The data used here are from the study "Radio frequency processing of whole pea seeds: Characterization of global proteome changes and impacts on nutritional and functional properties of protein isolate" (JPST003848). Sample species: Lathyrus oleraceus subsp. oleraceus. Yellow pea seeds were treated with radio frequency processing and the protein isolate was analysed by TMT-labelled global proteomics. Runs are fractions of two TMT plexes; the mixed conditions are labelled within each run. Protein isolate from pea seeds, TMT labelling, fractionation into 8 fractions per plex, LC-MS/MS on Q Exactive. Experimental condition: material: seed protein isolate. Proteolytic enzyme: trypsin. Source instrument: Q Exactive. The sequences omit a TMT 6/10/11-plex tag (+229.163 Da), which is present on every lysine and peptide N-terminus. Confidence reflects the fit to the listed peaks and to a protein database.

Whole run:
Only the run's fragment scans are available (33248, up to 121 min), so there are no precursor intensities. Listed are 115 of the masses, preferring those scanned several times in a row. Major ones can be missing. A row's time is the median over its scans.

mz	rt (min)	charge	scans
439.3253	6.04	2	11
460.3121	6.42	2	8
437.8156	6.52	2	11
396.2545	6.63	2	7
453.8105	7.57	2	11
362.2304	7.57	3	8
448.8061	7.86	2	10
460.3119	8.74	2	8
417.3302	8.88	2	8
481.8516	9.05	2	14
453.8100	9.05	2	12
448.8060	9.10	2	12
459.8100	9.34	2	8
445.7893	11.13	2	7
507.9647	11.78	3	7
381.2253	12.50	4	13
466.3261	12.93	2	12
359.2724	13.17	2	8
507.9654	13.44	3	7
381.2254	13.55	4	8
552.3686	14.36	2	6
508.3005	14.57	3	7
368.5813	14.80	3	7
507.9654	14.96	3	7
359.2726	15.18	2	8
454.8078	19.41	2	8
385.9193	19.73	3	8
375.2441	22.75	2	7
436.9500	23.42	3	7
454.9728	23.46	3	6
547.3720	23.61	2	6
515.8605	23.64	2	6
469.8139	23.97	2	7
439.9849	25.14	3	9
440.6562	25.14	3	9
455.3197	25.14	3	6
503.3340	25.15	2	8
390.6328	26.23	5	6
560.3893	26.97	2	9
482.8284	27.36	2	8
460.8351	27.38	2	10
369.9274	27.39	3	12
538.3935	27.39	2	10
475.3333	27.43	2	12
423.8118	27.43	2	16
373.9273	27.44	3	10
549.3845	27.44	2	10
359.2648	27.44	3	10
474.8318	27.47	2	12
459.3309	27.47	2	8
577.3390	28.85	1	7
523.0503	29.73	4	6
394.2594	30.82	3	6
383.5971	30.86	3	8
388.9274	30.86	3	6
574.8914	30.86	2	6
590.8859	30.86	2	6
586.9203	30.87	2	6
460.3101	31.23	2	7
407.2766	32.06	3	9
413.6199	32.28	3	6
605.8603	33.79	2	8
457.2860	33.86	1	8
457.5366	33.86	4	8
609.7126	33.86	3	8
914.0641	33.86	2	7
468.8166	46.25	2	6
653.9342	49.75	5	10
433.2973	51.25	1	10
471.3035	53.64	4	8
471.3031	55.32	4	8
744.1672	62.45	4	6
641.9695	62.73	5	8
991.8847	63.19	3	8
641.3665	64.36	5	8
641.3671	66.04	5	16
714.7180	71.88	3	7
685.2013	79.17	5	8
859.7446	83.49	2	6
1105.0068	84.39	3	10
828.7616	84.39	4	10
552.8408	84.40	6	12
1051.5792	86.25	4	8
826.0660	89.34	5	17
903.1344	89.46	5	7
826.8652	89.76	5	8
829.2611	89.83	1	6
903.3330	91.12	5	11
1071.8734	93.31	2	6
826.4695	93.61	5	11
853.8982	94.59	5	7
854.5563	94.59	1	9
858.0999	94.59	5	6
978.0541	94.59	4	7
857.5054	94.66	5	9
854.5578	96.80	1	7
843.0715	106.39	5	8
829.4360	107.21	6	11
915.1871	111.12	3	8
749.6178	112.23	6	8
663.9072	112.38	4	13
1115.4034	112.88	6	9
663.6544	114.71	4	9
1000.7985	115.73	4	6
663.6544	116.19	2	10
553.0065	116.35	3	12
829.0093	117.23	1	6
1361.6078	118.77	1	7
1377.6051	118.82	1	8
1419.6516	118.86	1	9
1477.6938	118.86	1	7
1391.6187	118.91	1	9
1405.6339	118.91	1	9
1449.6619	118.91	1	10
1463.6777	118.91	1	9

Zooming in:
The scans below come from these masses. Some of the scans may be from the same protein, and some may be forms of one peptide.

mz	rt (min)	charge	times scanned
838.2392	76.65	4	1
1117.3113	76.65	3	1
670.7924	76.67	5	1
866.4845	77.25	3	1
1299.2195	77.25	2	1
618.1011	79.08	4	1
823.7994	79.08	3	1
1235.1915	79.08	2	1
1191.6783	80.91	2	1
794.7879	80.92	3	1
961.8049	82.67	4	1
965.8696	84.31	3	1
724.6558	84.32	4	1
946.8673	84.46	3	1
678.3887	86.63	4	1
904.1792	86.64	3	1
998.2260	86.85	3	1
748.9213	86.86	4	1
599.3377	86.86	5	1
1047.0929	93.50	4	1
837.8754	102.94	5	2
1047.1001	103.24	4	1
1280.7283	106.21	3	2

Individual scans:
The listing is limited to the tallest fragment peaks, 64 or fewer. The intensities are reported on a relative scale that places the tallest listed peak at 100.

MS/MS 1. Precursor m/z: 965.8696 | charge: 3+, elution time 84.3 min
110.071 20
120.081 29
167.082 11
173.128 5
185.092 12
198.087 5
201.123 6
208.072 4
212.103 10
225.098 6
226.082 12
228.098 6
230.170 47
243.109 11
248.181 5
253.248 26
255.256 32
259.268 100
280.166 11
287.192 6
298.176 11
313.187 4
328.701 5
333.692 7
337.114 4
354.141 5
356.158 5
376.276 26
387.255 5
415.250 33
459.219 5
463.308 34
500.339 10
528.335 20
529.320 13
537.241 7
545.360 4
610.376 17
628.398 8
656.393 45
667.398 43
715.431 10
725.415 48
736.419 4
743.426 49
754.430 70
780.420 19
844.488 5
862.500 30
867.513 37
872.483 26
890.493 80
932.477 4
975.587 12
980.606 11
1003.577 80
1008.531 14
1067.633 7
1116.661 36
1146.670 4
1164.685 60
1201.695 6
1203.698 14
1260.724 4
Assignments: 376.276 (y1), 463.308 (y2), 610.376 (y3), 667.398 (y4), 754.430 (y5), 867.513 (y6), 980.606 (y7), 1067.633 (y8), 1164.685 (y9), 287.192 (b1), 415.250 (b2), 528.335 (b3), 656.393 (b4), 743.426 (b5), 890.493 (b6), 1003.577 (b7), 1116.661 (b8), 1203.698 (b9), 1260.724 (b10), 736.419 (y5-H2O), 1146.670 (y9-H2O), 725.415 (b5-H2O), 872.483 (b6-H2O), 387.255 (a2), 500.339 (a3), 628.398 (a4), 715.431 (a5), 862.500 (a6), 975.587 (a7), 167.082 (internal-PS-H2O), 173.128 (internal-LS-CO), 185.092 (internal-PS), 201.123 (internal-LS), 243.109 (internal-QN), 280.166 (internal-PSL-H2O), 298.176 (internal-PSL), 120.081 (F immonium), 230.170 (intact tag)
Top hit: GQLQSFLLSGTQNQPSLLSGFSK, probability 99%

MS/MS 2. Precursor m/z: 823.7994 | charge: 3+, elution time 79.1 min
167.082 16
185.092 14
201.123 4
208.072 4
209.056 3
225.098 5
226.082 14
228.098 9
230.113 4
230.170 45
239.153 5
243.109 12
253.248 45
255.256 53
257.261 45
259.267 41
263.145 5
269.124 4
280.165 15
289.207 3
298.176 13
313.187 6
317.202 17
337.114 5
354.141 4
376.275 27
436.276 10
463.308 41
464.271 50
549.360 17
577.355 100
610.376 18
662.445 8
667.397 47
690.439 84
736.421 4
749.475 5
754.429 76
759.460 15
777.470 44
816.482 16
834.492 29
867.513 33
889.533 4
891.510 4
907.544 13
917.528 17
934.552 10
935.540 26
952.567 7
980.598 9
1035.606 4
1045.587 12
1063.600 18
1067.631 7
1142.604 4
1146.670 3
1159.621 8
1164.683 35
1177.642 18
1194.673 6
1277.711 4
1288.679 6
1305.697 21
Compared with scan 1, the neutral mass is about 426.21 Da lighter. Recurring here: that scan's y2, y3, y4, y5, y6, y7, y8 and y9. Shifted by that mass: that scan's b6 to 464.271 (b2 here), b7 to 577.355 (b3 here), b8 to 690.439 (b4 here), b9 to 777.470 (b5 here).
Assignments: 376.275 (y1), 463.308 (y2), 610.376 (y3), 667.397 (y4), 754.429 (y5), 867.513 (y6), 980.598 (y7), 1067.631 (y8), 1164.683 (y9), 317.202 (b1), 464.271 (b2), 577.355 (b3), 690.439 (b4), 777.470 (b5), 834.492 (b6), 935.540 (b7), 1063.600 (b8), 1177.642 (b9), 1305.697 (b10), 736.421 (y5-H2O), 1146.670 (y9-H2O), 759.460 (b5-H2O), 816.482 (b6-H2O), 917.528 (b7-H2O), 1045.587 (b8-H2O), 1159.621 (b9-H2O), 1288.679 (b10-NH3), 289.207 (a1), 436.276 (a2), 549.360 (a3), 662.445 (a4), 749.475 (a5), 907.544 (a7), 1035.606 (a8), 1277.711 (a10), 167.082 (internal-PS-H2O), 185.092 (internal-PS), 201.123 (internal-LS), 230.113 (internal-TQ), 243.109 (internal-QN), 280.165 (internal-PSL-H2O), 298.176 (internal-PSL), 230.170 (intact tag)
Top hit: SFLLSGTQNQPSLLSGFSK, probability 99%

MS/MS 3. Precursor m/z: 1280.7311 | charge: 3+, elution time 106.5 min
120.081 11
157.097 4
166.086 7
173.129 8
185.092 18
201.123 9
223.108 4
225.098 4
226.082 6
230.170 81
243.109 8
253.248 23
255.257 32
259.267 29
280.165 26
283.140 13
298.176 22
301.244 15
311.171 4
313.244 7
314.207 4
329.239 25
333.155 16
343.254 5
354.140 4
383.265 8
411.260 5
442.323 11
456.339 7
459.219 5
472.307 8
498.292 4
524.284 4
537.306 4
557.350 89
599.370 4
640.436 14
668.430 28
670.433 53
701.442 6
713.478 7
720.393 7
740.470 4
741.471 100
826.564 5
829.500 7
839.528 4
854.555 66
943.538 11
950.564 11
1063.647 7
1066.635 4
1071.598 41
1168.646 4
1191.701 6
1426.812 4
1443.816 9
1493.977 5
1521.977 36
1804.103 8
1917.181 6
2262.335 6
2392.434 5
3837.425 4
Assignments: 166.086 (y1), 223.108 (y2), 720.393 (y7), 329.239 (b1), 442.323 (b2), 557.350 (b3), 670.433 (b4), 741.471 (b5), 854.555 (b6), 1521.977 (b10), 1804.103 (b13), 1917.181 (b14), 2392.434 (b18), 2262.335 (b17-NH3), 301.244 (a1), 713.478 (a5), 826.564 (a6), 1493.977 (a10), 157.097 (internal-PS-CO), 173.129 (internal-LS-CO), 185.092 (internal-PS), 201.123 (internal-LS), 243.109 (internal-QN), 280.165 (internal-PSL-H2O), 283.140 (internal-PGQ), 298.176 (internal-PSL), 311.171 (internal-PVN), 314.207 (internal-LLS), 411.260 (internal-PSLL), 472.307 (internal-NK), 498.292 (internal-PSLLS), 524.284 (internal-PGQLQ), 668.430 (internal-PVNK), 120.081 (F immonium), 230.170 (intact tag)
Top hit: VLDLAIPVNKPGQLQSFLLSGTQNQPSLLSGF, probability 90%

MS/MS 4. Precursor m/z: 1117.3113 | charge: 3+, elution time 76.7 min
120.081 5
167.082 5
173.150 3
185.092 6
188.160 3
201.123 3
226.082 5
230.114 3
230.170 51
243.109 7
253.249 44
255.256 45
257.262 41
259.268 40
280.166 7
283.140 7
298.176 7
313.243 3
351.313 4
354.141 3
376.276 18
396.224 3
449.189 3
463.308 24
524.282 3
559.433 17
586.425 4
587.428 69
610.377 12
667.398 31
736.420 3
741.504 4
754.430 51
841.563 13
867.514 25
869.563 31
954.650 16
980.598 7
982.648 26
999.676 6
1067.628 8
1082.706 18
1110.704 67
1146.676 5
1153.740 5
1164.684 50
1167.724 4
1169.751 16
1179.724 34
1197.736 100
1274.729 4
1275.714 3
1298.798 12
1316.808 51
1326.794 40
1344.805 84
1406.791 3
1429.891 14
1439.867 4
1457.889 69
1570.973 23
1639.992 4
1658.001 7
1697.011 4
Relative to scan 1, this peptide measures about 454.33 Da heavier. Shared peaks include that scan's y2, y3, y4, y5, y6, y7, y8 and y9. Shifted by that mass: scan 1's b1 to 741.504 (b3 here), b2 to 869.563 (b4 here), b3 to 982.648 (b5 here), b4 to 1110.704 (b6 here), b5 to 1197.736 (b7 here).
Assignments: 376.276 (y1), 463.308 (y2), 610.377 (y3), 667.398 (y4), 754.430 (y5), 867.514 (y6), 980.598 (y7), 1067.628 (y8), 1164.684 (y9), 1406.791 (y11), 587.428 (b1), 741.504 (b3), 869.563 (b4), 982.648 (b5), 1110.704 (b6), 1197.736 (b7), 1344.805 (b8), 1457.889 (b9), 1570.973 (b10), 1658.001 (b11), 736.420 (y5-H2O), 1146.676 (y9-H2O), 1274.729 (y10-H2O), 1275.714 (y10-NH3), 1179.724 (b7-H2O), 1326.794 (b8-H2O), 1439.867 (b9-H2O), 1639.992 (b11-H2O), 1697.011 (b12-H2O), 559.433 (a1), 841.563 (a4), 954.650 (a5), 1082.706 (a6), 1316.808 (a8), 1429.891 (a9), 167.082 (internal-PS-H2O), 185.092 (internal-PS), 201.123 (internal-LS), 230.114 (internal-TQ), 243.109 (internal-QN), 280.166 (internal-PSL-H2O), 283.140 (internal-PGQ), 298.176 (internal-PSL), 396.224 (internal-PGQL), 524.282 (internal-PGQLQ), 120.081 (F immonium), 230.170 (intact tag)
Top hit: KPGQLQSFLLSGTQNQPSLLSGFSK, probability 99%

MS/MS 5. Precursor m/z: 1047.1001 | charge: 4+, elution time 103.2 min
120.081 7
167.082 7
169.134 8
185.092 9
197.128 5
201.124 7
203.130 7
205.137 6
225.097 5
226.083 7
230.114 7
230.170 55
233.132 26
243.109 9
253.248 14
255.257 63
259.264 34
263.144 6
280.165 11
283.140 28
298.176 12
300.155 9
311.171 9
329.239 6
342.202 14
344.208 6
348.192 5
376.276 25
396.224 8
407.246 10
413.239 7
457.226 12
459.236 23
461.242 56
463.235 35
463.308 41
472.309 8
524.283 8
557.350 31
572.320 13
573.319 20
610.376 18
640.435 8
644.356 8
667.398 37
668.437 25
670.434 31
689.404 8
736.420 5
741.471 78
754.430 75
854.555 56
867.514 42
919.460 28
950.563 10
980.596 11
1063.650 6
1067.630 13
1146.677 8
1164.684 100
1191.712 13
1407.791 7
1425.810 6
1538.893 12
Relative to scan 4, this peptide measures about 835.46 Da heavier. The peaks in common include scan 4's y2, y3, y4, y5, y6, y7, y8 and y9.
Assignments: 376.276 (y1), 463.308 (y2), 610.376 (y3), 667.398 (y4), 754.430 (y5), 867.514 (y6), 980.596 (y7), 1067.630 (y8), 1164.684 (y9), 736.420 (y5-H2O), 1146.677 (y9-H2O), 280.165 (internal-PSL-H2O), 283.140 (internal-PGQ), 298.176 (internal-PSL), 300.155 (internal-DLA), 311.171 (internal-PVN), 348.192 (internal-SFL), 396.224 (internal-PGQL), 413.239 (internal-DLAI), 524.283 (internal-PGQLQ), 120.081 (F immonium), 230.170 (intact tag)
Top hit: LDLAIPVNKPGQLQSFLLSGTQNQPSLLSGFSK, probability 85% / anything else, probability 15%

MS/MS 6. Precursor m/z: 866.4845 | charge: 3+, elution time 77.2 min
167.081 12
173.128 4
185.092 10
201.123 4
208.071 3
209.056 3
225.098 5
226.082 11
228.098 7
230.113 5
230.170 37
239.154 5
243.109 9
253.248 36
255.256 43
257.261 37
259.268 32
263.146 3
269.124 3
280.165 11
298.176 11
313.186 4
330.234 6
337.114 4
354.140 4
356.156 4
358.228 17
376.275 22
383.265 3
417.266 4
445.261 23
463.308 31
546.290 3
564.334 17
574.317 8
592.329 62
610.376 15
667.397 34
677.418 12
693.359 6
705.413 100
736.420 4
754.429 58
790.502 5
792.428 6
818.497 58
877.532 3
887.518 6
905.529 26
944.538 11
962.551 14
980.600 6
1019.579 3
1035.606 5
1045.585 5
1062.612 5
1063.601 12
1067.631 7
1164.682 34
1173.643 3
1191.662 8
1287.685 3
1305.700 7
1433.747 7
Compared with scan 2, this peptide measures about 128.06 Da heavier. Shared peaks include that scan's y1, y2, y3, y4, y5, y7, y8 and y9. Shifted by that mass: scan 2's b1 to 445.261 (b2 here), b2 to 592.329 (b3 here), b3 to 705.413 (b4 here), b4 to 818.497 (b5 here), b5 to 905.529 (b6 here).
Assignments: 376.275 (y1), 463.308 (y2), 610.376 (y3), 667.397 (y4), 754.429 (y5), 980.600 (y7), 1067.631 (y8), 1164.682 (y9), 358.228 (b1), 445.261 (b2), 592.329 (b3), 705.413 (b4), 818.497 (b5), 905.529 (b6), 962.551 (b7), 1063.601 (b8), 1191.662 (b9), 1305.700 (b10), 1433.747 (b11), 736.420 (y5-H2O), 574.317 (b3-H2O), 887.518 (b6-H2O), 944.538 (b7-H2O), 1045.585 (b8-H2O), 1173.643 (b9-H2O), 1287.685 (b10-H2O), 330.234 (a1), 417.266 (a2), 564.334 (a3), 677.418 (a4), 790.502 (a5), 877.532 (a6), 1035.606 (a8), 167.081 (internal-PS-H2O), 173.128 (internal-LS-CO), 185.092 (internal-PS), 201.123 (internal-LS), 230.113 (internal-TQ), 243.109 (internal-QN), 280.165 (internal-PSL-H2O), 298.176 (internal-PSL), 230.170 (intact tag)
Top hit: QSFLLSGTQNQPSLLSGFSK, probability 99%

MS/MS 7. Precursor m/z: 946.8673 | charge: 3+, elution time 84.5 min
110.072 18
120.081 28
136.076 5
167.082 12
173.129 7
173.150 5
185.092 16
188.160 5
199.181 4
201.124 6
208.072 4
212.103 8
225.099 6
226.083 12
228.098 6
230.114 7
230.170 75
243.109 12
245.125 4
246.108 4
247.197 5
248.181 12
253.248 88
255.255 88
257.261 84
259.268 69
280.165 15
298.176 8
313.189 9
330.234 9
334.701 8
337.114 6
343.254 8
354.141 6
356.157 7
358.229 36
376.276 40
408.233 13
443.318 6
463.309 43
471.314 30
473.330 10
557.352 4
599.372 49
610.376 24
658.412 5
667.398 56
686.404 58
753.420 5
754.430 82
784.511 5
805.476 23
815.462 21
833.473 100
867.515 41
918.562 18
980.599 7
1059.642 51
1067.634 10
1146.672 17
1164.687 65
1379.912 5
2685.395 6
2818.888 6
Compared with scan 1, the neutral mass is about 57.01 Da lighter. Recurring here: that scan's y2, y3, y4, y5, y6, y7, y8 and y9. Moved by the same mass: that scan's b4 to 599.372 (b3 here), b5 to 686.404 (b4 here), b6 to 833.473 (b5 here), b8 to 1059.642 (b7 here), b9 to 1146.672 (b8 here).
Assignments: 376.276 (y1), 463.309 (y2), 610.376 (y3), 667.398 (y4), 754.430 (y5), 867.515 (y6), 980.599 (y7), 1067.634 (y8), 1164.687 (y9), 358.229 (b1), 471.314 (b2), 599.372 (b3), 686.404 (b4), 833.473 (b5), 1059.642 (b7), 1146.672 (b8), 815.462 (b5-H2O), 330.234 (a1), 443.318 (a2), 658.412 (a4), 805.476 (a5), 167.082 (internal-PS-H2O), 173.129 (internal-LS-CO), 185.092 (internal-PS), 201.124 (internal-LS), 212.103 (internal-TQ-H2O), 228.098 (internal-SGT-H2O), 230.114 (internal-TQ), 243.109 (internal-QN), 246.108 (internal-SGT), 280.165 (internal-PSL-H2O), 298.176 (internal-PSL), 120.081 (F immonium), 230.170 (intact tag)
Top hit: QLQSFLLSGTQNQPSLLSGFSK, probability 99%

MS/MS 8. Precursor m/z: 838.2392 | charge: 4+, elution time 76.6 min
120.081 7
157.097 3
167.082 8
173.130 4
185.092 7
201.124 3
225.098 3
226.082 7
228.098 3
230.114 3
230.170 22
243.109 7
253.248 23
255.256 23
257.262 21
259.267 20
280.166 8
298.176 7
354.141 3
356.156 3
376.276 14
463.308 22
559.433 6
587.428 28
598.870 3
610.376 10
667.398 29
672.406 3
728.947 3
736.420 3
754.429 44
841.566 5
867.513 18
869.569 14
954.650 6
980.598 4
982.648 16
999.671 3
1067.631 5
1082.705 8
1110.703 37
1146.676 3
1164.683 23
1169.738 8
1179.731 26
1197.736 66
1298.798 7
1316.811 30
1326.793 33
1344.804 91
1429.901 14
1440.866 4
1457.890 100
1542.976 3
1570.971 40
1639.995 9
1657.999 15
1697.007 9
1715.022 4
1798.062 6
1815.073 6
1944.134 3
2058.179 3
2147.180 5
The same neutral mass as scan 4, at another charge and at about the same time. Recurring here: scan 4's y2, y3, y4, y5, y6, y7, y8 and y9.
Assignments: 376.276 (y1), 463.308 (y2), 610.376 (y3), 667.398 (y4), 754.429 (y5), 867.513 (y6), 980.598 (y7), 1067.631 (y8), 1164.683 (y9), 587.428 (b1), 869.569 (b4), 982.648 (b5), 1110.703 (b6), 1197.736 (b7), 1344.804 (b8), 1457.890 (b9), 1570.971 (b10), 1657.999 (b11), 1715.022 (b12), 1944.134 (b14), 2058.179 (b15), 736.420 (y5-H2O), 1146.676 (y9-H2O), 1179.731 (b7-H2O), 1326.793 (b8-H2O), 1440.866 (b9-NH3), 1639.995 (b11-H2O), 1697.007 (b12-H2O), 1798.062 (b13-H2O), 559.433 (a1), 841.566 (a4), 954.650 (a5), 1082.705 (a6), 1169.738 (a7), 1316.811 (a8), 1429.901 (a9), 1542.976 (a10), 157.097 (internal-PS-CO), 167.082 (internal-PS-H2O), 173.130 (internal-LS-CO), 185.092 (internal-PS), 201.124 (internal-LS), 230.114 (internal-TQ), 243.109 (internal-QN), 280.166 (internal-PSL-H2O), 298.176 (internal-PSL), 120.081 (F immonium), 230.170 (intact tag)
Top hit: KPGQLQSFLLSGTQNQPSLLSGFSK, probability 99%

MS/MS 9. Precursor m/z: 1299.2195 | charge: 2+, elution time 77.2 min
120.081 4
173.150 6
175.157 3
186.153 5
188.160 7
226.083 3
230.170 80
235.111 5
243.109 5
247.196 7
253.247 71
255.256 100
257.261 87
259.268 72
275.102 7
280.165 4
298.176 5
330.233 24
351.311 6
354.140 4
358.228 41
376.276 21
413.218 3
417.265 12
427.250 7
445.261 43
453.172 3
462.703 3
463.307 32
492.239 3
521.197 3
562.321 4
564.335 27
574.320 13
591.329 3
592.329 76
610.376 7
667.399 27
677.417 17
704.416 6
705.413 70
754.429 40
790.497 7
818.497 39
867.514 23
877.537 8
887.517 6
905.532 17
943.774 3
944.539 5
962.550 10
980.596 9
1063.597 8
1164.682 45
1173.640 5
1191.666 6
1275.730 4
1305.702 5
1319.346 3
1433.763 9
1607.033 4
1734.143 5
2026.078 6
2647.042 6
The same neutral mass as scan 6, in a different charge state and at about the same time. The peaks in common include that scan's b11, y1, y2, y3, y4, y5, y7 and y9.
Assignments: 376.276 (y1), 463.307 (y2), 610.376 (y3), 667.399 (y4), 754.429 (y5), 867.514 (y6), 980.596 (y7), 1164.682 (y9), 358.228 (b1), 445.261 (b2), 592.329 (b3), 705.413 (b4), 818.497 (b5), 905.532 (b6), 962.550 (b7), 1063.597 (b8), 1191.666 (b9), 1305.702 (b10), 1433.763 (b11), 427.250 (b2-H2O), 574.320 (b3-H2O), 887.517 (b6-H2O), 944.539 (b7-H2O), 1173.640 (b9-H2O), 330.233 (a1), 417.265 (a2), 564.335 (a3), 677.417 (a4), 790.497 (a5), 877.537 (a6), 243.109 (internal-QN), 280.165 (internal-PSL-H2O), 298.176 (internal-PSL), 120.081 (F immonium), 230.170 (intact tag)
Top hit: QSFLLSGTQNQPSLLSGFSK, probability 99%

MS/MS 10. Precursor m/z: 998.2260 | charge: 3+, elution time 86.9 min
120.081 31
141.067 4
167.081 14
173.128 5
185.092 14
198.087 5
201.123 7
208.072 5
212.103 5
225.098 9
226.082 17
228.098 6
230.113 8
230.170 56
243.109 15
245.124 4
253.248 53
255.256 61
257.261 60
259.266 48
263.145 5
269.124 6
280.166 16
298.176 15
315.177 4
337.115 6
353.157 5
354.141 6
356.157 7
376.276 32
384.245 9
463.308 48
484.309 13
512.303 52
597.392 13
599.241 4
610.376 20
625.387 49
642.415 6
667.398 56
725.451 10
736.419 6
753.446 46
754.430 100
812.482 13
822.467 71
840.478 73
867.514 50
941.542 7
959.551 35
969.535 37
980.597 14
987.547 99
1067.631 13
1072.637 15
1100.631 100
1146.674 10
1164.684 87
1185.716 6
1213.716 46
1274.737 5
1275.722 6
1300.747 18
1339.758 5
Relative to scan 1, the neutral mass is about 97.07 Da heavier. Shared peaks include that scan's y2, y3, y4, y5, y6, y7, y8 and y9. Shifted by that mass: that scan's b4 to 753.446 (b5 here), b5 to 840.478 (b6 here), b6 to 987.547 (b7 here), b7 to 1100.631 (b8 here), b8 to 1213.716 (b9 here).
Assignments: 376.276 (y1), 463.308 (y2), 610.376 (y3), 667.398 (y4), 754.430 (y5), 867.514 (y6), 980.597 (y7), 1067.631 (y8), 1164.684 (y9), 384.245 (b2), 512.303 (b3), 625.387 (b4), 753.446 (b5), 840.478 (b6), 987.547 (b7), 1100.631 (b8), 1213.716 (b9), 1300.747 (b10), 1146.674 (y9-H2O), 1274.737 (y10-H2O), 1275.722 (y10-NH3), 736.419 (b5-NH3), 822.467 (b6-H2O), 969.535 (b7-H2O), 1339.758 (b11-H2O), 484.309 (a3), 597.392 (a4), 725.451 (a5), 812.482 (a6), 959.551 (a7), 1072.637 (a8), 1185.716 (a9), 167.081 (internal-PS-H2O), 173.128 (internal-LS-CO), 185.092 (internal-PS), 201.123 (internal-LS), 212.103 (internal-TQ-H2O), 230.113 (internal-TQ), 243.109 (internal-QN), 280.166 (internal-PSL-H2O), 298.176 (internal-PSL), 120.081 (F immonium), 230.170 (intact tag)
Top hit: PGQLQSFLLSGTQNQPSLLSGFSK, probability 98%

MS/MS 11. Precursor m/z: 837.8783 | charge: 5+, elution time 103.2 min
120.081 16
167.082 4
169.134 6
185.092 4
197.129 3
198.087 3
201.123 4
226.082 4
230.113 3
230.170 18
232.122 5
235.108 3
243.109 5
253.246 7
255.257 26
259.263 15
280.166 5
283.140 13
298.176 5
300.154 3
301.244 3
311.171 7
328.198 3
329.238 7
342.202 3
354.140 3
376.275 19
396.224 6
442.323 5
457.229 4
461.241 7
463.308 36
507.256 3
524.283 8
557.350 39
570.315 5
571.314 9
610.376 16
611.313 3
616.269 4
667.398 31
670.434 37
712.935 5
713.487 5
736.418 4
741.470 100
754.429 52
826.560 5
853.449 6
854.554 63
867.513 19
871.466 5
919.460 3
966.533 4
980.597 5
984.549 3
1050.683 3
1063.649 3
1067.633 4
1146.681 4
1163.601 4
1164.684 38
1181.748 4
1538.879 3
Same neutral mass as scan 5, at another charge and at about the same time. The peaks in common include that scan's y2, y3, y4, y5, y6, y7, y8 and y9.
Assignments: 376.275 (y1), 463.308 (y2), 610.376 (y3), 667.398 (y4), 754.429 (y5), 867.513 (y6), 980.597 (y7), 1067.633 (y8), 1164.684 (y9), 736.418 (y5-H2O), 1146.681 (y9-H2O), 280.166 (internal-PSL-H2O), 283.140 (internal-PGQ), 298.176 (internal-PSL), 300.154 (internal-DLA), 311.171 (internal-PVN), 396.224 (internal-PGQL), 524.283 (internal-PGQLQ), 611.313 (internal-PGQLQS), 120.081 (F immonium), 230.170 (intact tag)
Top hit: LDLAIPVNKPGQLQSFLLSGTQNQPSLLSGFSK, probability 85% / anything else, probability 15%

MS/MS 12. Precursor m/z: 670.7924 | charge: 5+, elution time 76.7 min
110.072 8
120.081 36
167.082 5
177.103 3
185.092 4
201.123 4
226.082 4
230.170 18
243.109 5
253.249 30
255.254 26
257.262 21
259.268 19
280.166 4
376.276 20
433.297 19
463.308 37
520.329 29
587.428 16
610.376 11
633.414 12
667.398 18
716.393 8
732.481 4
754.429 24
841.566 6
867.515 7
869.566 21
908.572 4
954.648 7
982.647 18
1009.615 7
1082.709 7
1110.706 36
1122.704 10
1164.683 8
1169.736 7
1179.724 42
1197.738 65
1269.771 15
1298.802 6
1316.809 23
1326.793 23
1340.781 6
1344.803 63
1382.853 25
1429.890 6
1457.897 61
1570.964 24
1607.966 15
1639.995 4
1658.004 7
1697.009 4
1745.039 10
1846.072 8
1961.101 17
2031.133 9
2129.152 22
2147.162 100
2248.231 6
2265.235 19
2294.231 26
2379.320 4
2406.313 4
Same neutral mass as scan 8, in a different charge state and at about the same time. The peaks in common include scan 8's b11, y1, y2, y3, y4, y5, y6 and y9.
Assignments: 376.276 (y1), 463.308 (y2), 610.376 (y3), 667.398 (y4), 754.429 (y5), 867.515 (y6), 1164.683 (y9), 587.428 (b1), 869.566 (b4), 982.647 (b5), 1110.706 (b6), 1197.738 (b7), 1344.803 (b8), 1457.897 (b9), 1570.964 (b10), 1658.004 (b11), 1179.724 (b7-H2O), 1326.793 (b8-H2O), 1639.995 (b11-H2O), 1697.009 (b12-H2O), 841.566 (a4), 954.648 (a5), 1082.709 (a6), 1169.736 (a7), 1316.809 (a8), 1429.890 (a9), 167.082 (internal-PS-H2O), 185.092 (internal-PS), 201.123 (internal-LS), 243.109 (internal-QN), 120.081 (F immonium), 230.170 (intact tag)
Top hit: KPGQLQSFLLSGTQNQPSLLSGFSK, probability 99%

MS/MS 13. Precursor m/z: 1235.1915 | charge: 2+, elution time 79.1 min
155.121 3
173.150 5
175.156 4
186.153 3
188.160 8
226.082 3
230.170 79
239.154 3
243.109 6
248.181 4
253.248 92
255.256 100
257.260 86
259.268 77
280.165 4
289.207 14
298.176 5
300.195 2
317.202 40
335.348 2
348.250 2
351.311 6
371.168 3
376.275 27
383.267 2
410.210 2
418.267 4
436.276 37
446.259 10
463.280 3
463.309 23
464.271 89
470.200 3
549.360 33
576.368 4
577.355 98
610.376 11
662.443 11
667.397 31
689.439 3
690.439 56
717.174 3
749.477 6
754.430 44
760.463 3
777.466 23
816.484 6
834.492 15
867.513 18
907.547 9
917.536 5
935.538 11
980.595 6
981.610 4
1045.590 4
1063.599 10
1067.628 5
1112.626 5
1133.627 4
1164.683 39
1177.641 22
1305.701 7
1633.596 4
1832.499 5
The same neutral mass as scan 2, at another charge and at about the same time. Recurring here: that scan's y2, y3, y4, y5, y6, y7, y8 and y9.
Assignments: 376.275 (y1), 463.309 (y2), 610.376 (y3), 667.397 (y4), 754.430 (y5), 867.513 (y6), 980.595 (y7), 1067.628 (y8), 1164.683 (y9), 317.202 (b1), 464.271 (b2), 577.355 (b3), 690.439 (b4), 777.466 (b5), 834.492 (b6), 935.538 (b7), 1063.599 (b8), 1177.641 (b9), 1305.701 (b10), 446.259 (b2-H2O), 816.484 (b6-H2O), 917.536 (b7-H2O), 1045.590 (b8-H2O), 289.207 (a1), 436.276 (a2), 549.360 (a3), 662.443 (a4), 749.477 (a5), 907.547 (a7), 243.109 (internal-QN), 280.165 (internal-PSL-H2O), 298.176 (internal-PSL), 371.168 (internal-QNQ), 230.170 (intact tag)
Top hit: SFLLSGTQNQPSLLSGFSK, probability 99%

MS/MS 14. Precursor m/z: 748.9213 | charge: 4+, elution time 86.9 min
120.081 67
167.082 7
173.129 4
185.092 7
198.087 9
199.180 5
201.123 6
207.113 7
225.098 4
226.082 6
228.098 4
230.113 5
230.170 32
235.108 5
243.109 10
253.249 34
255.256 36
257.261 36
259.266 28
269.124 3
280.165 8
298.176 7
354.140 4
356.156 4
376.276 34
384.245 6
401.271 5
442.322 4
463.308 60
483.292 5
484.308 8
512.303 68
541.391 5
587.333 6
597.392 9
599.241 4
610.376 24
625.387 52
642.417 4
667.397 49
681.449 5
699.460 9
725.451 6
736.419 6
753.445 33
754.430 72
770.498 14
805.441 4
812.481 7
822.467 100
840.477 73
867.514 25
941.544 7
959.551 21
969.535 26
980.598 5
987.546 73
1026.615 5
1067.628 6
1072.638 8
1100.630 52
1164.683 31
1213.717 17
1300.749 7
Same neutral mass as scan 10, at another charge and at about the same time. The peaks in common include that scan's y2, y3, y4, y5, y6, y7, y8 and y9.
Assignments: 376.276 (y1), 463.308 (y2), 610.376 (y3), 667.397 (y4), 754.430 (y5), 867.514 (y6), 980.598 (y7), 1067.628 (y8), 1164.683 (y9), 384.245 (b2), 512.303 (b3), 625.387 (b4), 753.445 (b5), 840.477 (b6), 987.546 (b7), 1100.630 (b8), 1213.717 (b9), 1300.749 (b10), 736.419 (b5-NH3), 822.467 (b6-H2O), 969.535 (b7-H2O), 484.308 (a3), 597.392 (a4), 725.451 (a5), 812.481 (a6), 959.551 (a7), 1072.638 (a8), 167.082 (internal-PS-H2O), 173.129 (internal-LS-CO), 185.092 (internal-PS), 201.123 (internal-LS), 207.113 (internal-SF-CO), 230.113 (internal-TQ), 235.108 (internal-SF), 243.109 (internal-QN), 280.165 (internal-PSL-H2O), 298.176 (internal-PSL), 120.081 (F immonium), 230.170 (intact tag)
Top hit: PGQLQSFLLSGTQNQPSLLSGFSK, probability 99%

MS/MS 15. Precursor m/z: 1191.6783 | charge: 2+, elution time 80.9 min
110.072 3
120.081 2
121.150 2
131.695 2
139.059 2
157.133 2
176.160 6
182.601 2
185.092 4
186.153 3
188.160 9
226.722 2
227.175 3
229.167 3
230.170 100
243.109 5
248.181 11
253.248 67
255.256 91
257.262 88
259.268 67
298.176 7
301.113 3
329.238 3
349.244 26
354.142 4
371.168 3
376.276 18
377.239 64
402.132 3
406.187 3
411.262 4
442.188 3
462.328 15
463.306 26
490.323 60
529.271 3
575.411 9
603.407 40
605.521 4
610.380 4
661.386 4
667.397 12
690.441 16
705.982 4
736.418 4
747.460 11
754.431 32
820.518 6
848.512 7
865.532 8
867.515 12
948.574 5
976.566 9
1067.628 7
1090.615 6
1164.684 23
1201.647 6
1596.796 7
Compared with scan 13, this peptide measures about 87.03 Da lighter. Shared peaks include scan 13's y1, y2, y3, y4, y5, y6, y8 and y9. Shifted by that mass: that scan's b2 to 377.239 (b1 here), b3 to 490.323 (b2 here), b4 to 603.407 (b3 here), b5 to 690.441 (b4 here), b6 to 747.460 (b5 here).
Assignments: 376.276 (y1), 463.306 (y2), 610.380 (y3), 667.397 (y4), 754.431 (y5), 867.515 (y6), 1067.628 (y8), 1164.684 (y9), 377.239 (b1), 490.323 (b2), 603.407 (b3), 690.441 (b4), 747.460 (b5), 848.512 (b6), 976.566 (b7), 1090.615 (b8), 736.418 (y5-H2O), 1201.647 (b9-NH3), 349.244 (a1), 462.328 (a2), 575.411 (a3), 820.518 (a6), 948.574 (a7), 185.092 (internal-PS), 227.175 (internal-LL), 243.109 (internal-QN), 298.176 (internal-PSL), 371.168 (internal-QNQ), 411.262 (internal-PSLL), 120.081 (F immonium), 230.170 (intact tag)
Top hit: FLLSGTQNQPSLLSGFSK, probability 99%

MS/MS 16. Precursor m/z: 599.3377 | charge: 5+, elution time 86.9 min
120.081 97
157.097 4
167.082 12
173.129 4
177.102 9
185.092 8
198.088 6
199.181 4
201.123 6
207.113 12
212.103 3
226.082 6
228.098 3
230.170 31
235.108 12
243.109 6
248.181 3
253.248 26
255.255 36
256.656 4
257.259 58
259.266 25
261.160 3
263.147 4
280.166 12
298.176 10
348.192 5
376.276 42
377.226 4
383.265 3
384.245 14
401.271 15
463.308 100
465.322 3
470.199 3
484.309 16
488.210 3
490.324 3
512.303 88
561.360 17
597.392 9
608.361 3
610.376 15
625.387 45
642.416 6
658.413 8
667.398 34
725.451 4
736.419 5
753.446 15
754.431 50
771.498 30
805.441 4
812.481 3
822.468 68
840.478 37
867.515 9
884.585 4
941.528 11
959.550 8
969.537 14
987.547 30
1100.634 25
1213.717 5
The same neutral mass as scan 14, at another charge and at about the same time. Shared peaks include that scan's b8, b9, y1, y2, y3, y4, y5 and y6.
Assignments: 376.276 (y1), 463.308 (y2), 610.376 (y3), 667.398 (y4), 754.431 (y5), 867.515 (y6), 384.245 (b2), 512.303 (b3), 625.387 (b4), 753.446 (b5), 840.478 (b6), 987.547 (b7), 1100.634 (b8), 1213.717 (b9), 608.361 (b4-NH3), 736.419 (b5-NH3), 822.468 (b6-H2O), 969.537 (b7-H2O), 484.309 (a3), 597.392 (a4), 725.451 (a5), 812.481 (a6), 959.550 (a7), 157.097 (internal-PS-CO), 167.082 (internal-PS-H2O), 173.129 (internal-LS-CO), 185.092 (internal-PS), 201.123 (internal-LS), 207.113 (internal-SF-CO), 235.108 (internal-SF), 243.109 (internal-QN), 261.160 (internal-FL), 280.166 (internal-PSL-H2O), 298.176 (internal-PSL), 348.192 (internal-SFL), 120.081 (F immonium), 230.170 (intact tag)
Top hit: PGQLQSFLLSGTQNQPSLLSGFSK, probability 99%

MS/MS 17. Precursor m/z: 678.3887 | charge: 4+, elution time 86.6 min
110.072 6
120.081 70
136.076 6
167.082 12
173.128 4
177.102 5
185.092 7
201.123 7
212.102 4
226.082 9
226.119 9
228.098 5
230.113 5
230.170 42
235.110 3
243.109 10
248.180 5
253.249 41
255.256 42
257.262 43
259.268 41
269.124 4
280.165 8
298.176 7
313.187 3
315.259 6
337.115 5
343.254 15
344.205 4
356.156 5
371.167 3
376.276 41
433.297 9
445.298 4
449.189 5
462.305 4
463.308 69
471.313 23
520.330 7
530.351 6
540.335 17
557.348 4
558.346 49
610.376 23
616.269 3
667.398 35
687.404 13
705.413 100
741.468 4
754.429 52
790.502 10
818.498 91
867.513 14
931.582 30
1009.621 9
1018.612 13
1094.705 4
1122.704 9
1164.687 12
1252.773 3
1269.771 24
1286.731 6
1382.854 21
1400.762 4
Relative to scan 6, this peptide measures about 113.09 Da heavier. The peaks in common include that scan's y1, y2, y3, y4, y5 and y9. Shifted by that mass: scan 6's b1 to 471.313 (b2 here), b2 to 558.346 (b3 here), b3 to 705.413 (b4 here), b4 to 818.498 (b5 here), b5 to 931.582 (b6 here).
Assignments: 376.276 (y1), 463.308 (y2), 610.376 (y3), 667.398 (y4), 754.429 (y5), 867.513 (y6), 1164.687 (y9), 343.254 (b1), 471.313 (b2), 558.346 (b3), 705.413 (b4), 818.498 (b5), 931.582 (b6), 1018.612 (b7), 445.298 (y2-H2O), 540.335 (b3-H2O), 687.404 (b4-H2O), 1286.731 (b10-H2O), 1400.762 (b11-H2O), 315.259 (a1), 530.351 (a3), 790.502 (a5), 167.082 (internal-PS-H2O), 173.128 (internal-LS-CO), 185.092 (internal-PS), 201.123 (internal-LS), 212.102 (internal-TQ-H2O), 226.119 (internal-QP), 230.113 (internal-TQ), 243.109 (internal-QN), 280.165 (internal-PSL-H2O), 298.176 (internal-PSL), 371.167 (internal-QNQ), 120.081 (F immonium), 230.170 (intact tag)
Top hit: LQSFLLSGTQNQPSLLSGFSK, probability 99%

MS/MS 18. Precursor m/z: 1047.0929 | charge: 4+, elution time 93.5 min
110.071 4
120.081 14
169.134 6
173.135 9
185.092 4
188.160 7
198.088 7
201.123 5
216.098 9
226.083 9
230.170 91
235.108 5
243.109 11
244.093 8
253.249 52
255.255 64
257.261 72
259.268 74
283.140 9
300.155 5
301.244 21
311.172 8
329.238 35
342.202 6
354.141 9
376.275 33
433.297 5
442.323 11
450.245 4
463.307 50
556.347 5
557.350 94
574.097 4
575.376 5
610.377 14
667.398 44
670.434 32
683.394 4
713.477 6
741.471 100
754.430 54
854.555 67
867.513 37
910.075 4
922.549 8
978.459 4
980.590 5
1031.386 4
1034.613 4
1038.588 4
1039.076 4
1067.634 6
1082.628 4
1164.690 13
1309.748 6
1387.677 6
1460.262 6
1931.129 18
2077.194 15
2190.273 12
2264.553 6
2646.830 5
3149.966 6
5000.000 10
Same neutral mass as scan 11, at another charge, but 10 min earlier. The peaks in common include that scan's y2, y3, y4, y5, y6, y7, y8 and y9.
Assignments: 376.275 (y1), 463.307 (y2), 610.377 (y3), 667.398 (y4), 754.430 (y5), 867.513 (y6), 980.590 (y7), 1067.634 (y8), 1164.690 (y9), 283.140 (internal-PGQ), 300.155 (internal-DLA), 311.172 (internal-PVN), 120.081 (F immonium), 230.170 (intact tag)
Top hit: LDLAIPVNKPGQLQSFLLSGTQNQPSLLSGFSK, probability 85% / anything else, probability 15%

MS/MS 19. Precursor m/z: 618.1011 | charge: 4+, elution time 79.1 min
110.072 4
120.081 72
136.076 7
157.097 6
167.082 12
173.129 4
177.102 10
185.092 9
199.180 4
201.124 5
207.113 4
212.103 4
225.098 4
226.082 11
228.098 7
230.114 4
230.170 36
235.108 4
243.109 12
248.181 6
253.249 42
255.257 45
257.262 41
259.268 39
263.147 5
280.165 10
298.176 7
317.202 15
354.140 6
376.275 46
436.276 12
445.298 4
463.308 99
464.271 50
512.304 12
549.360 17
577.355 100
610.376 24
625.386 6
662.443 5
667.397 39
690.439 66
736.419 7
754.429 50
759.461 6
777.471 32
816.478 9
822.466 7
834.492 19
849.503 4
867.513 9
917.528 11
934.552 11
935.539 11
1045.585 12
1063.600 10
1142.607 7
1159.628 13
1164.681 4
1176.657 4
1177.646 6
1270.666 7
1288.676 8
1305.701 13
Same neutral mass as scan 2, at another charge and at about the same time. Recurring here: that scan's b10, y1, y2, y3, y4, y5, y6 and y9.
Assignments: 376.275 (y1), 463.308 (y2), 610.376 (y3), 667.397 (y4), 754.429 (y5), 867.513 (y6), 1164.681 (y9), 317.202 (b1), 464.271 (b2), 577.355 (b3), 690.439 (b4), 777.471 (b5), 834.492 (b6), 935.539 (b7), 1063.600 (b8), 1177.646 (b9), 1305.701 (b10), 445.298 (y2-H2O), 736.419 (y5-H2O), 849.503 (y6-H2O), 759.461 (b5-H2O), 816.478 (b6-H2O), 917.528 (b7-H2O), 1045.585 (b8-H2O), 1159.628 (b9-H2O), 1288.676 (b10-NH3), 436.276 (a2), 549.360 (a3), 662.443 (a4), 157.097 (internal-PS-CO), 167.082 (internal-PS-H2O), 173.129 (internal-LS-CO), 185.092 (internal-PS), 201.124 (internal-LS), 207.113 (internal-FS-CO), 212.103 (internal-TQ-H2O), 230.114 (internal-TQ), 235.108 (internal-FS), 243.109 (internal-QN), 280.165 (internal-PSL-H2O), 298.176 (internal-PSL), 120.081 (F immonium), 230.170 (intact tag)
Top hit: SFLLSGTQNQPSLLSGFSK, probability 99%

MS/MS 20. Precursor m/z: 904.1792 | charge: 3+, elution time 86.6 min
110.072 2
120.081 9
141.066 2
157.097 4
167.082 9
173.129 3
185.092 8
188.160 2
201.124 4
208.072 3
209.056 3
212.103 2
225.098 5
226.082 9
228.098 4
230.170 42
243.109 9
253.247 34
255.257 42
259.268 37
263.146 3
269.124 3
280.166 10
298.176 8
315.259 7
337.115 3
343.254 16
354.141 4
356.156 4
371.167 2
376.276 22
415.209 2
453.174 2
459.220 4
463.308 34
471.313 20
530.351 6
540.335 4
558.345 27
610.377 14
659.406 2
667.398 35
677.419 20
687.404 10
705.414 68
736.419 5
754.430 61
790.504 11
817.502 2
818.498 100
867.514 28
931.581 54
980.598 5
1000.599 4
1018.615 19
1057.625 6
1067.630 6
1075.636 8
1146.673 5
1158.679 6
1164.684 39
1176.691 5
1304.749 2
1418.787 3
The same neutral mass as scan 17, at another charge and at about the same time. Recurring here: scan 17's b7, y1, y2, y3, y4, y5, y6 and y9.
Assignments: 376.276 (y1), 463.308 (y2), 610.377 (y3), 667.398 (y4), 754.430 (y5), 867.514 (y6), 980.598 (y7), 1067.630 (y8), 1164.684 (y9), 343.254 (b1), 471.313 (b2), 558.345 (b3), 705.414 (b4), 818.498 (b5), 931.581 (b6), 1018.615 (b7), 1075.636 (b8), 1176.691 (b9), 1304.749 (b10), 1418.787 (b11), 736.419 (y5-H2O), 1146.673 (y9-H2O), 540.335 (b3-H2O), 687.404 (b4-H2O), 1000.599 (b7-H2O), 1057.625 (b8-H2O), 1158.679 (b9-H2O), 315.259 (a1), 530.351 (a3), 677.419 (a4), 790.504 (a5), 157.097 (internal-PS-CO), 167.082 (internal-PS-H2O), 173.129 (internal-LS-CO), 185.092 (internal-PS), 201.124 (internal-LS), 243.109 (internal-QN), 280.166 (internal-PSL-H2O), 298.176 (internal-PSL), 371.167 (internal-QNQ), 120.081 (F immonium), 230.170 (intact tag)
Top hit: LQSFLLSGTQNQPSLLSGFSK, probability 99%

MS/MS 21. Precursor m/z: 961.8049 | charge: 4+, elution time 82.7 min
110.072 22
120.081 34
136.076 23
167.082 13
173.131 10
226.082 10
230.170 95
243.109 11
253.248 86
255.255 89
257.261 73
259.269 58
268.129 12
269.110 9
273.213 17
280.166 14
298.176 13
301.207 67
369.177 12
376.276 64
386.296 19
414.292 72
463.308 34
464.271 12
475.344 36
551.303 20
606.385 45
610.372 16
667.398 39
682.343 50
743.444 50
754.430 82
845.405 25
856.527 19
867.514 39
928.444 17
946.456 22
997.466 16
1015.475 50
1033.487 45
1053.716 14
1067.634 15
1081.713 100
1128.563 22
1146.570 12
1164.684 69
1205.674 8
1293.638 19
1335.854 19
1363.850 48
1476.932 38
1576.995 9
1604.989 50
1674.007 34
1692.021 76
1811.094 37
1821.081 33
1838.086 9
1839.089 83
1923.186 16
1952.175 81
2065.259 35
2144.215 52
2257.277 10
Compared with scan 18, the neutral mass is about 341.15 Da lighter. Recurring here: that scan's y1, y2, y3, y4, y5, y6, y8 and y9.
Assignments: 376.276 (y1), 463.308 (y2), 610.372 (y3), 667.398 (y4), 754.430 (y5), 867.514 (y6), 1067.634 (y8), 1164.684 (y9), 301.207 (b1), 414.292 (b2), 1081.713 (b6), 1363.850 (b9), 1476.932 (b10), 1604.989 (b11), 1692.021 (b12), 1839.089 (b13), 1952.175 (b14), 2065.259 (b15), 1674.007 (b12-H2O), 1821.081 (b13-H2O), 273.213 (a1), 386.296 (a2), 1053.716 (a6), 1335.854 (a9), 1576.995 (a11), 1811.094 (a13), 243.109 (internal-QN), 280.166 (internal-PSL-H2O), 298.176 (internal-PSL), 120.081 (F immonium), 230.170 (intact tag)
Top hit: AIPVNKPGQLQSFLLSGTQNQPSLLSGFSK, probability 99%

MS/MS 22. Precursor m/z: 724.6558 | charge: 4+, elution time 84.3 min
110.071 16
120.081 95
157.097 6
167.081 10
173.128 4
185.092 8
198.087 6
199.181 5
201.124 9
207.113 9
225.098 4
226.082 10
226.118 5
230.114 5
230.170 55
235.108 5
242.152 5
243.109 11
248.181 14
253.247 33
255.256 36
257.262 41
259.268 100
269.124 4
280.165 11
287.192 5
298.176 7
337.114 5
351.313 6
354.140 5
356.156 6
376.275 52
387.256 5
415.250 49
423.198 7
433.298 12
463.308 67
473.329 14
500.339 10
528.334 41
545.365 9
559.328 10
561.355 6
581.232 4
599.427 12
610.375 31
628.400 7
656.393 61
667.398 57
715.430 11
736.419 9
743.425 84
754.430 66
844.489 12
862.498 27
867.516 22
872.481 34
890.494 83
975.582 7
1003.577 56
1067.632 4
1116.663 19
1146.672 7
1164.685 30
The same neutral mass as scan 1, in a different charge state and at about the same time. The peaks in common include scan 1's y1, y2, y3, y4, y5, y6, y8 and y9.
Assignments: 376.275 (y1), 463.308 (y2), 610.375 (y3), 667.398 (y4), 754.430 (y5), 867.516 (y6), 1067.632 (y8), 1164.685 (y9), 287.192 (b1), 415.250 (b2), 528.334 (b3), 656.393 (b4), 743.425 (b5), 890.494 (b6), 1003.577 (b7), 1116.663 (b8), 736.419 (y5-H2O), 1146.672 (y9-H2O), 872.481 (b6-H2O), 387.256 (a2), 500.339 (a3), 628.400 (a4), 715.430 (a5), 862.498 (a6), 975.582 (a7), 157.097 (internal-PS-CO), 167.081 (internal-PS-H2O), 173.128 (internal-LS-CO), 185.092 (internal-PS), 201.124 (internal-LS), 207.113 (internal-SF-CO), 226.118 (internal-QP), 230.114 (internal-TQ), 235.108 (internal-SF), 242.152 (internal-QL), 243.109 (internal-QN), 280.165 (internal-PSL-H2O), 298.176 (internal-PSL), 120.081 (F immonium), 230.170 (intact tag)
Top hit: GQLQSFLLSGTQNQPSLLSGFSK, probability 99%

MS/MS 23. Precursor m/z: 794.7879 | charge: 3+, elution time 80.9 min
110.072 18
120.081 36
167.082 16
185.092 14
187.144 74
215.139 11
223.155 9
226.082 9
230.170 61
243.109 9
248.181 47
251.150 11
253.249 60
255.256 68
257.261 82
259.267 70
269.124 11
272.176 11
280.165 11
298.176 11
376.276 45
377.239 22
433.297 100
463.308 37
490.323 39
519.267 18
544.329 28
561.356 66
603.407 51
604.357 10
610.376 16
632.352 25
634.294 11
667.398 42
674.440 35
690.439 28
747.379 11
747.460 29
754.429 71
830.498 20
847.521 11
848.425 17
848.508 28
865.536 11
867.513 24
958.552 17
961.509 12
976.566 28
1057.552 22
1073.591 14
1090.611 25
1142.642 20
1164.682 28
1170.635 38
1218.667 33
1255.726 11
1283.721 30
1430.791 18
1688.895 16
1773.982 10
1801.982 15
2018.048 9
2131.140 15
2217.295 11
Same neutral mass as scan 15, at another charge and at about the same time. The peaks in common include scan 15's b8, y1, y2, y3, y4, y5, y6 and y9.
Assignments: 376.276 (y1), 463.308 (y2), 610.376 (y3), 667.398 (y4), 754.429 (y5), 867.513 (y6), 1164.682 (y9), 377.239 (b1), 490.323 (b2), 603.407 (b3), 690.439 (b4), 747.460 (b5), 848.508 (b6), 976.566 (b7), 1090.611 (b8), 1218.667 (b9), 223.155 (y2-H2O^2), 830.498 (b6-H2O), 958.552 (b7-H2O), 1073.591 (b8-NH3), 280.165 (internal-PSL-H2O), 298.176 (internal-PSL), 120.081 (F immonium), 230.170 (intact tag)
Top hit: FLLSGTQNQPSLLSGFSK, probability 99%

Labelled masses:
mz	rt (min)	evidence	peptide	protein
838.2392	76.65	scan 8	KPGQLQSFLLSGTQNQPSLLSGFSK	vc-2
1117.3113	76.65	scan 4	KPGQLQSFLLSGTQNQPSLLSGFSK	vc-2
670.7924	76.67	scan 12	KPGQLQSFLLSGTQNQPSLLSGFSK	vc-2
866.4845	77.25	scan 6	QSFLLSGTQNQPSLLSGFSK	vc-2
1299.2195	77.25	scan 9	QSFLLSGTQNQPSLLSGFSK	vc-2
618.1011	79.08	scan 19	SFLLSGTQNQPSLLSGFSK	vc-2
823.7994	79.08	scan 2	SFLLSGTQNQPSLLSGFSK	vc-2
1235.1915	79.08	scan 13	SFLLSGTQNQPSLLSGFSK	vc-2
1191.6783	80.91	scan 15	FLLSGTQNQPSLLSGFSK	vc-2
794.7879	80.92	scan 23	FLLSGTQNQPSLLSGFSK	vc-2
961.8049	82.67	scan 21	AIPVNKPGQLQSFLLSGTQNQPSLLSGFSK	vc-2
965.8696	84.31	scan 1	GQLQSFLLSGTQNQPSLLSGFSK	vc-2
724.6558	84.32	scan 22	GQLQSFLLSGTQNQPSLLSGFSK	vc-2
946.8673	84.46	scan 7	QLQSFLLSGTQNQPSLLSGFSK	vc-2
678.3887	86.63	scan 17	LQSFLLSGTQNQPSLLSGFSK	vc-2
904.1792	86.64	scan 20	LQSFLLSGTQNQPSLLSGFSK	vc-2
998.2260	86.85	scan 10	PGQLQSFLLSGTQNQPSLLSGFSK	vc-2
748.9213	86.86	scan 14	PGQLQSFLLSGTQNQPSLLSGFSK	vc-2
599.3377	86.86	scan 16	PGQLQSFLLSGTQNQPSLLSGFSK	vc-2
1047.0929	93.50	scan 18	LDLAIPVNKPGQLQSFLLSGTQNQPSLLSGFSK	vc-2
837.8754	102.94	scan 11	LDLAIPVNKPGQLQSFLLSGTQNQPSLLSGFSK	vc-2
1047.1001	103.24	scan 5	LDLAIPVNKPGQLQSFLLSGTQNQPSLLSGFSK	vc-2
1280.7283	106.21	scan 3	VLDLAIPVNKPGQLQSFLLSGTQNQPSLLSGF	vc-2

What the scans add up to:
- Scans 1, 2, 3, 4, 5, 6, 7, 8, 9, 10, 11, 12, 13, 14, 15, 16, 17, 18, 19, 20, 21, 22 and 23: 11 peptides of Vicilin 47k (vc-2, D3VNE2). These scans cover residues 142-175 of its 438 residues.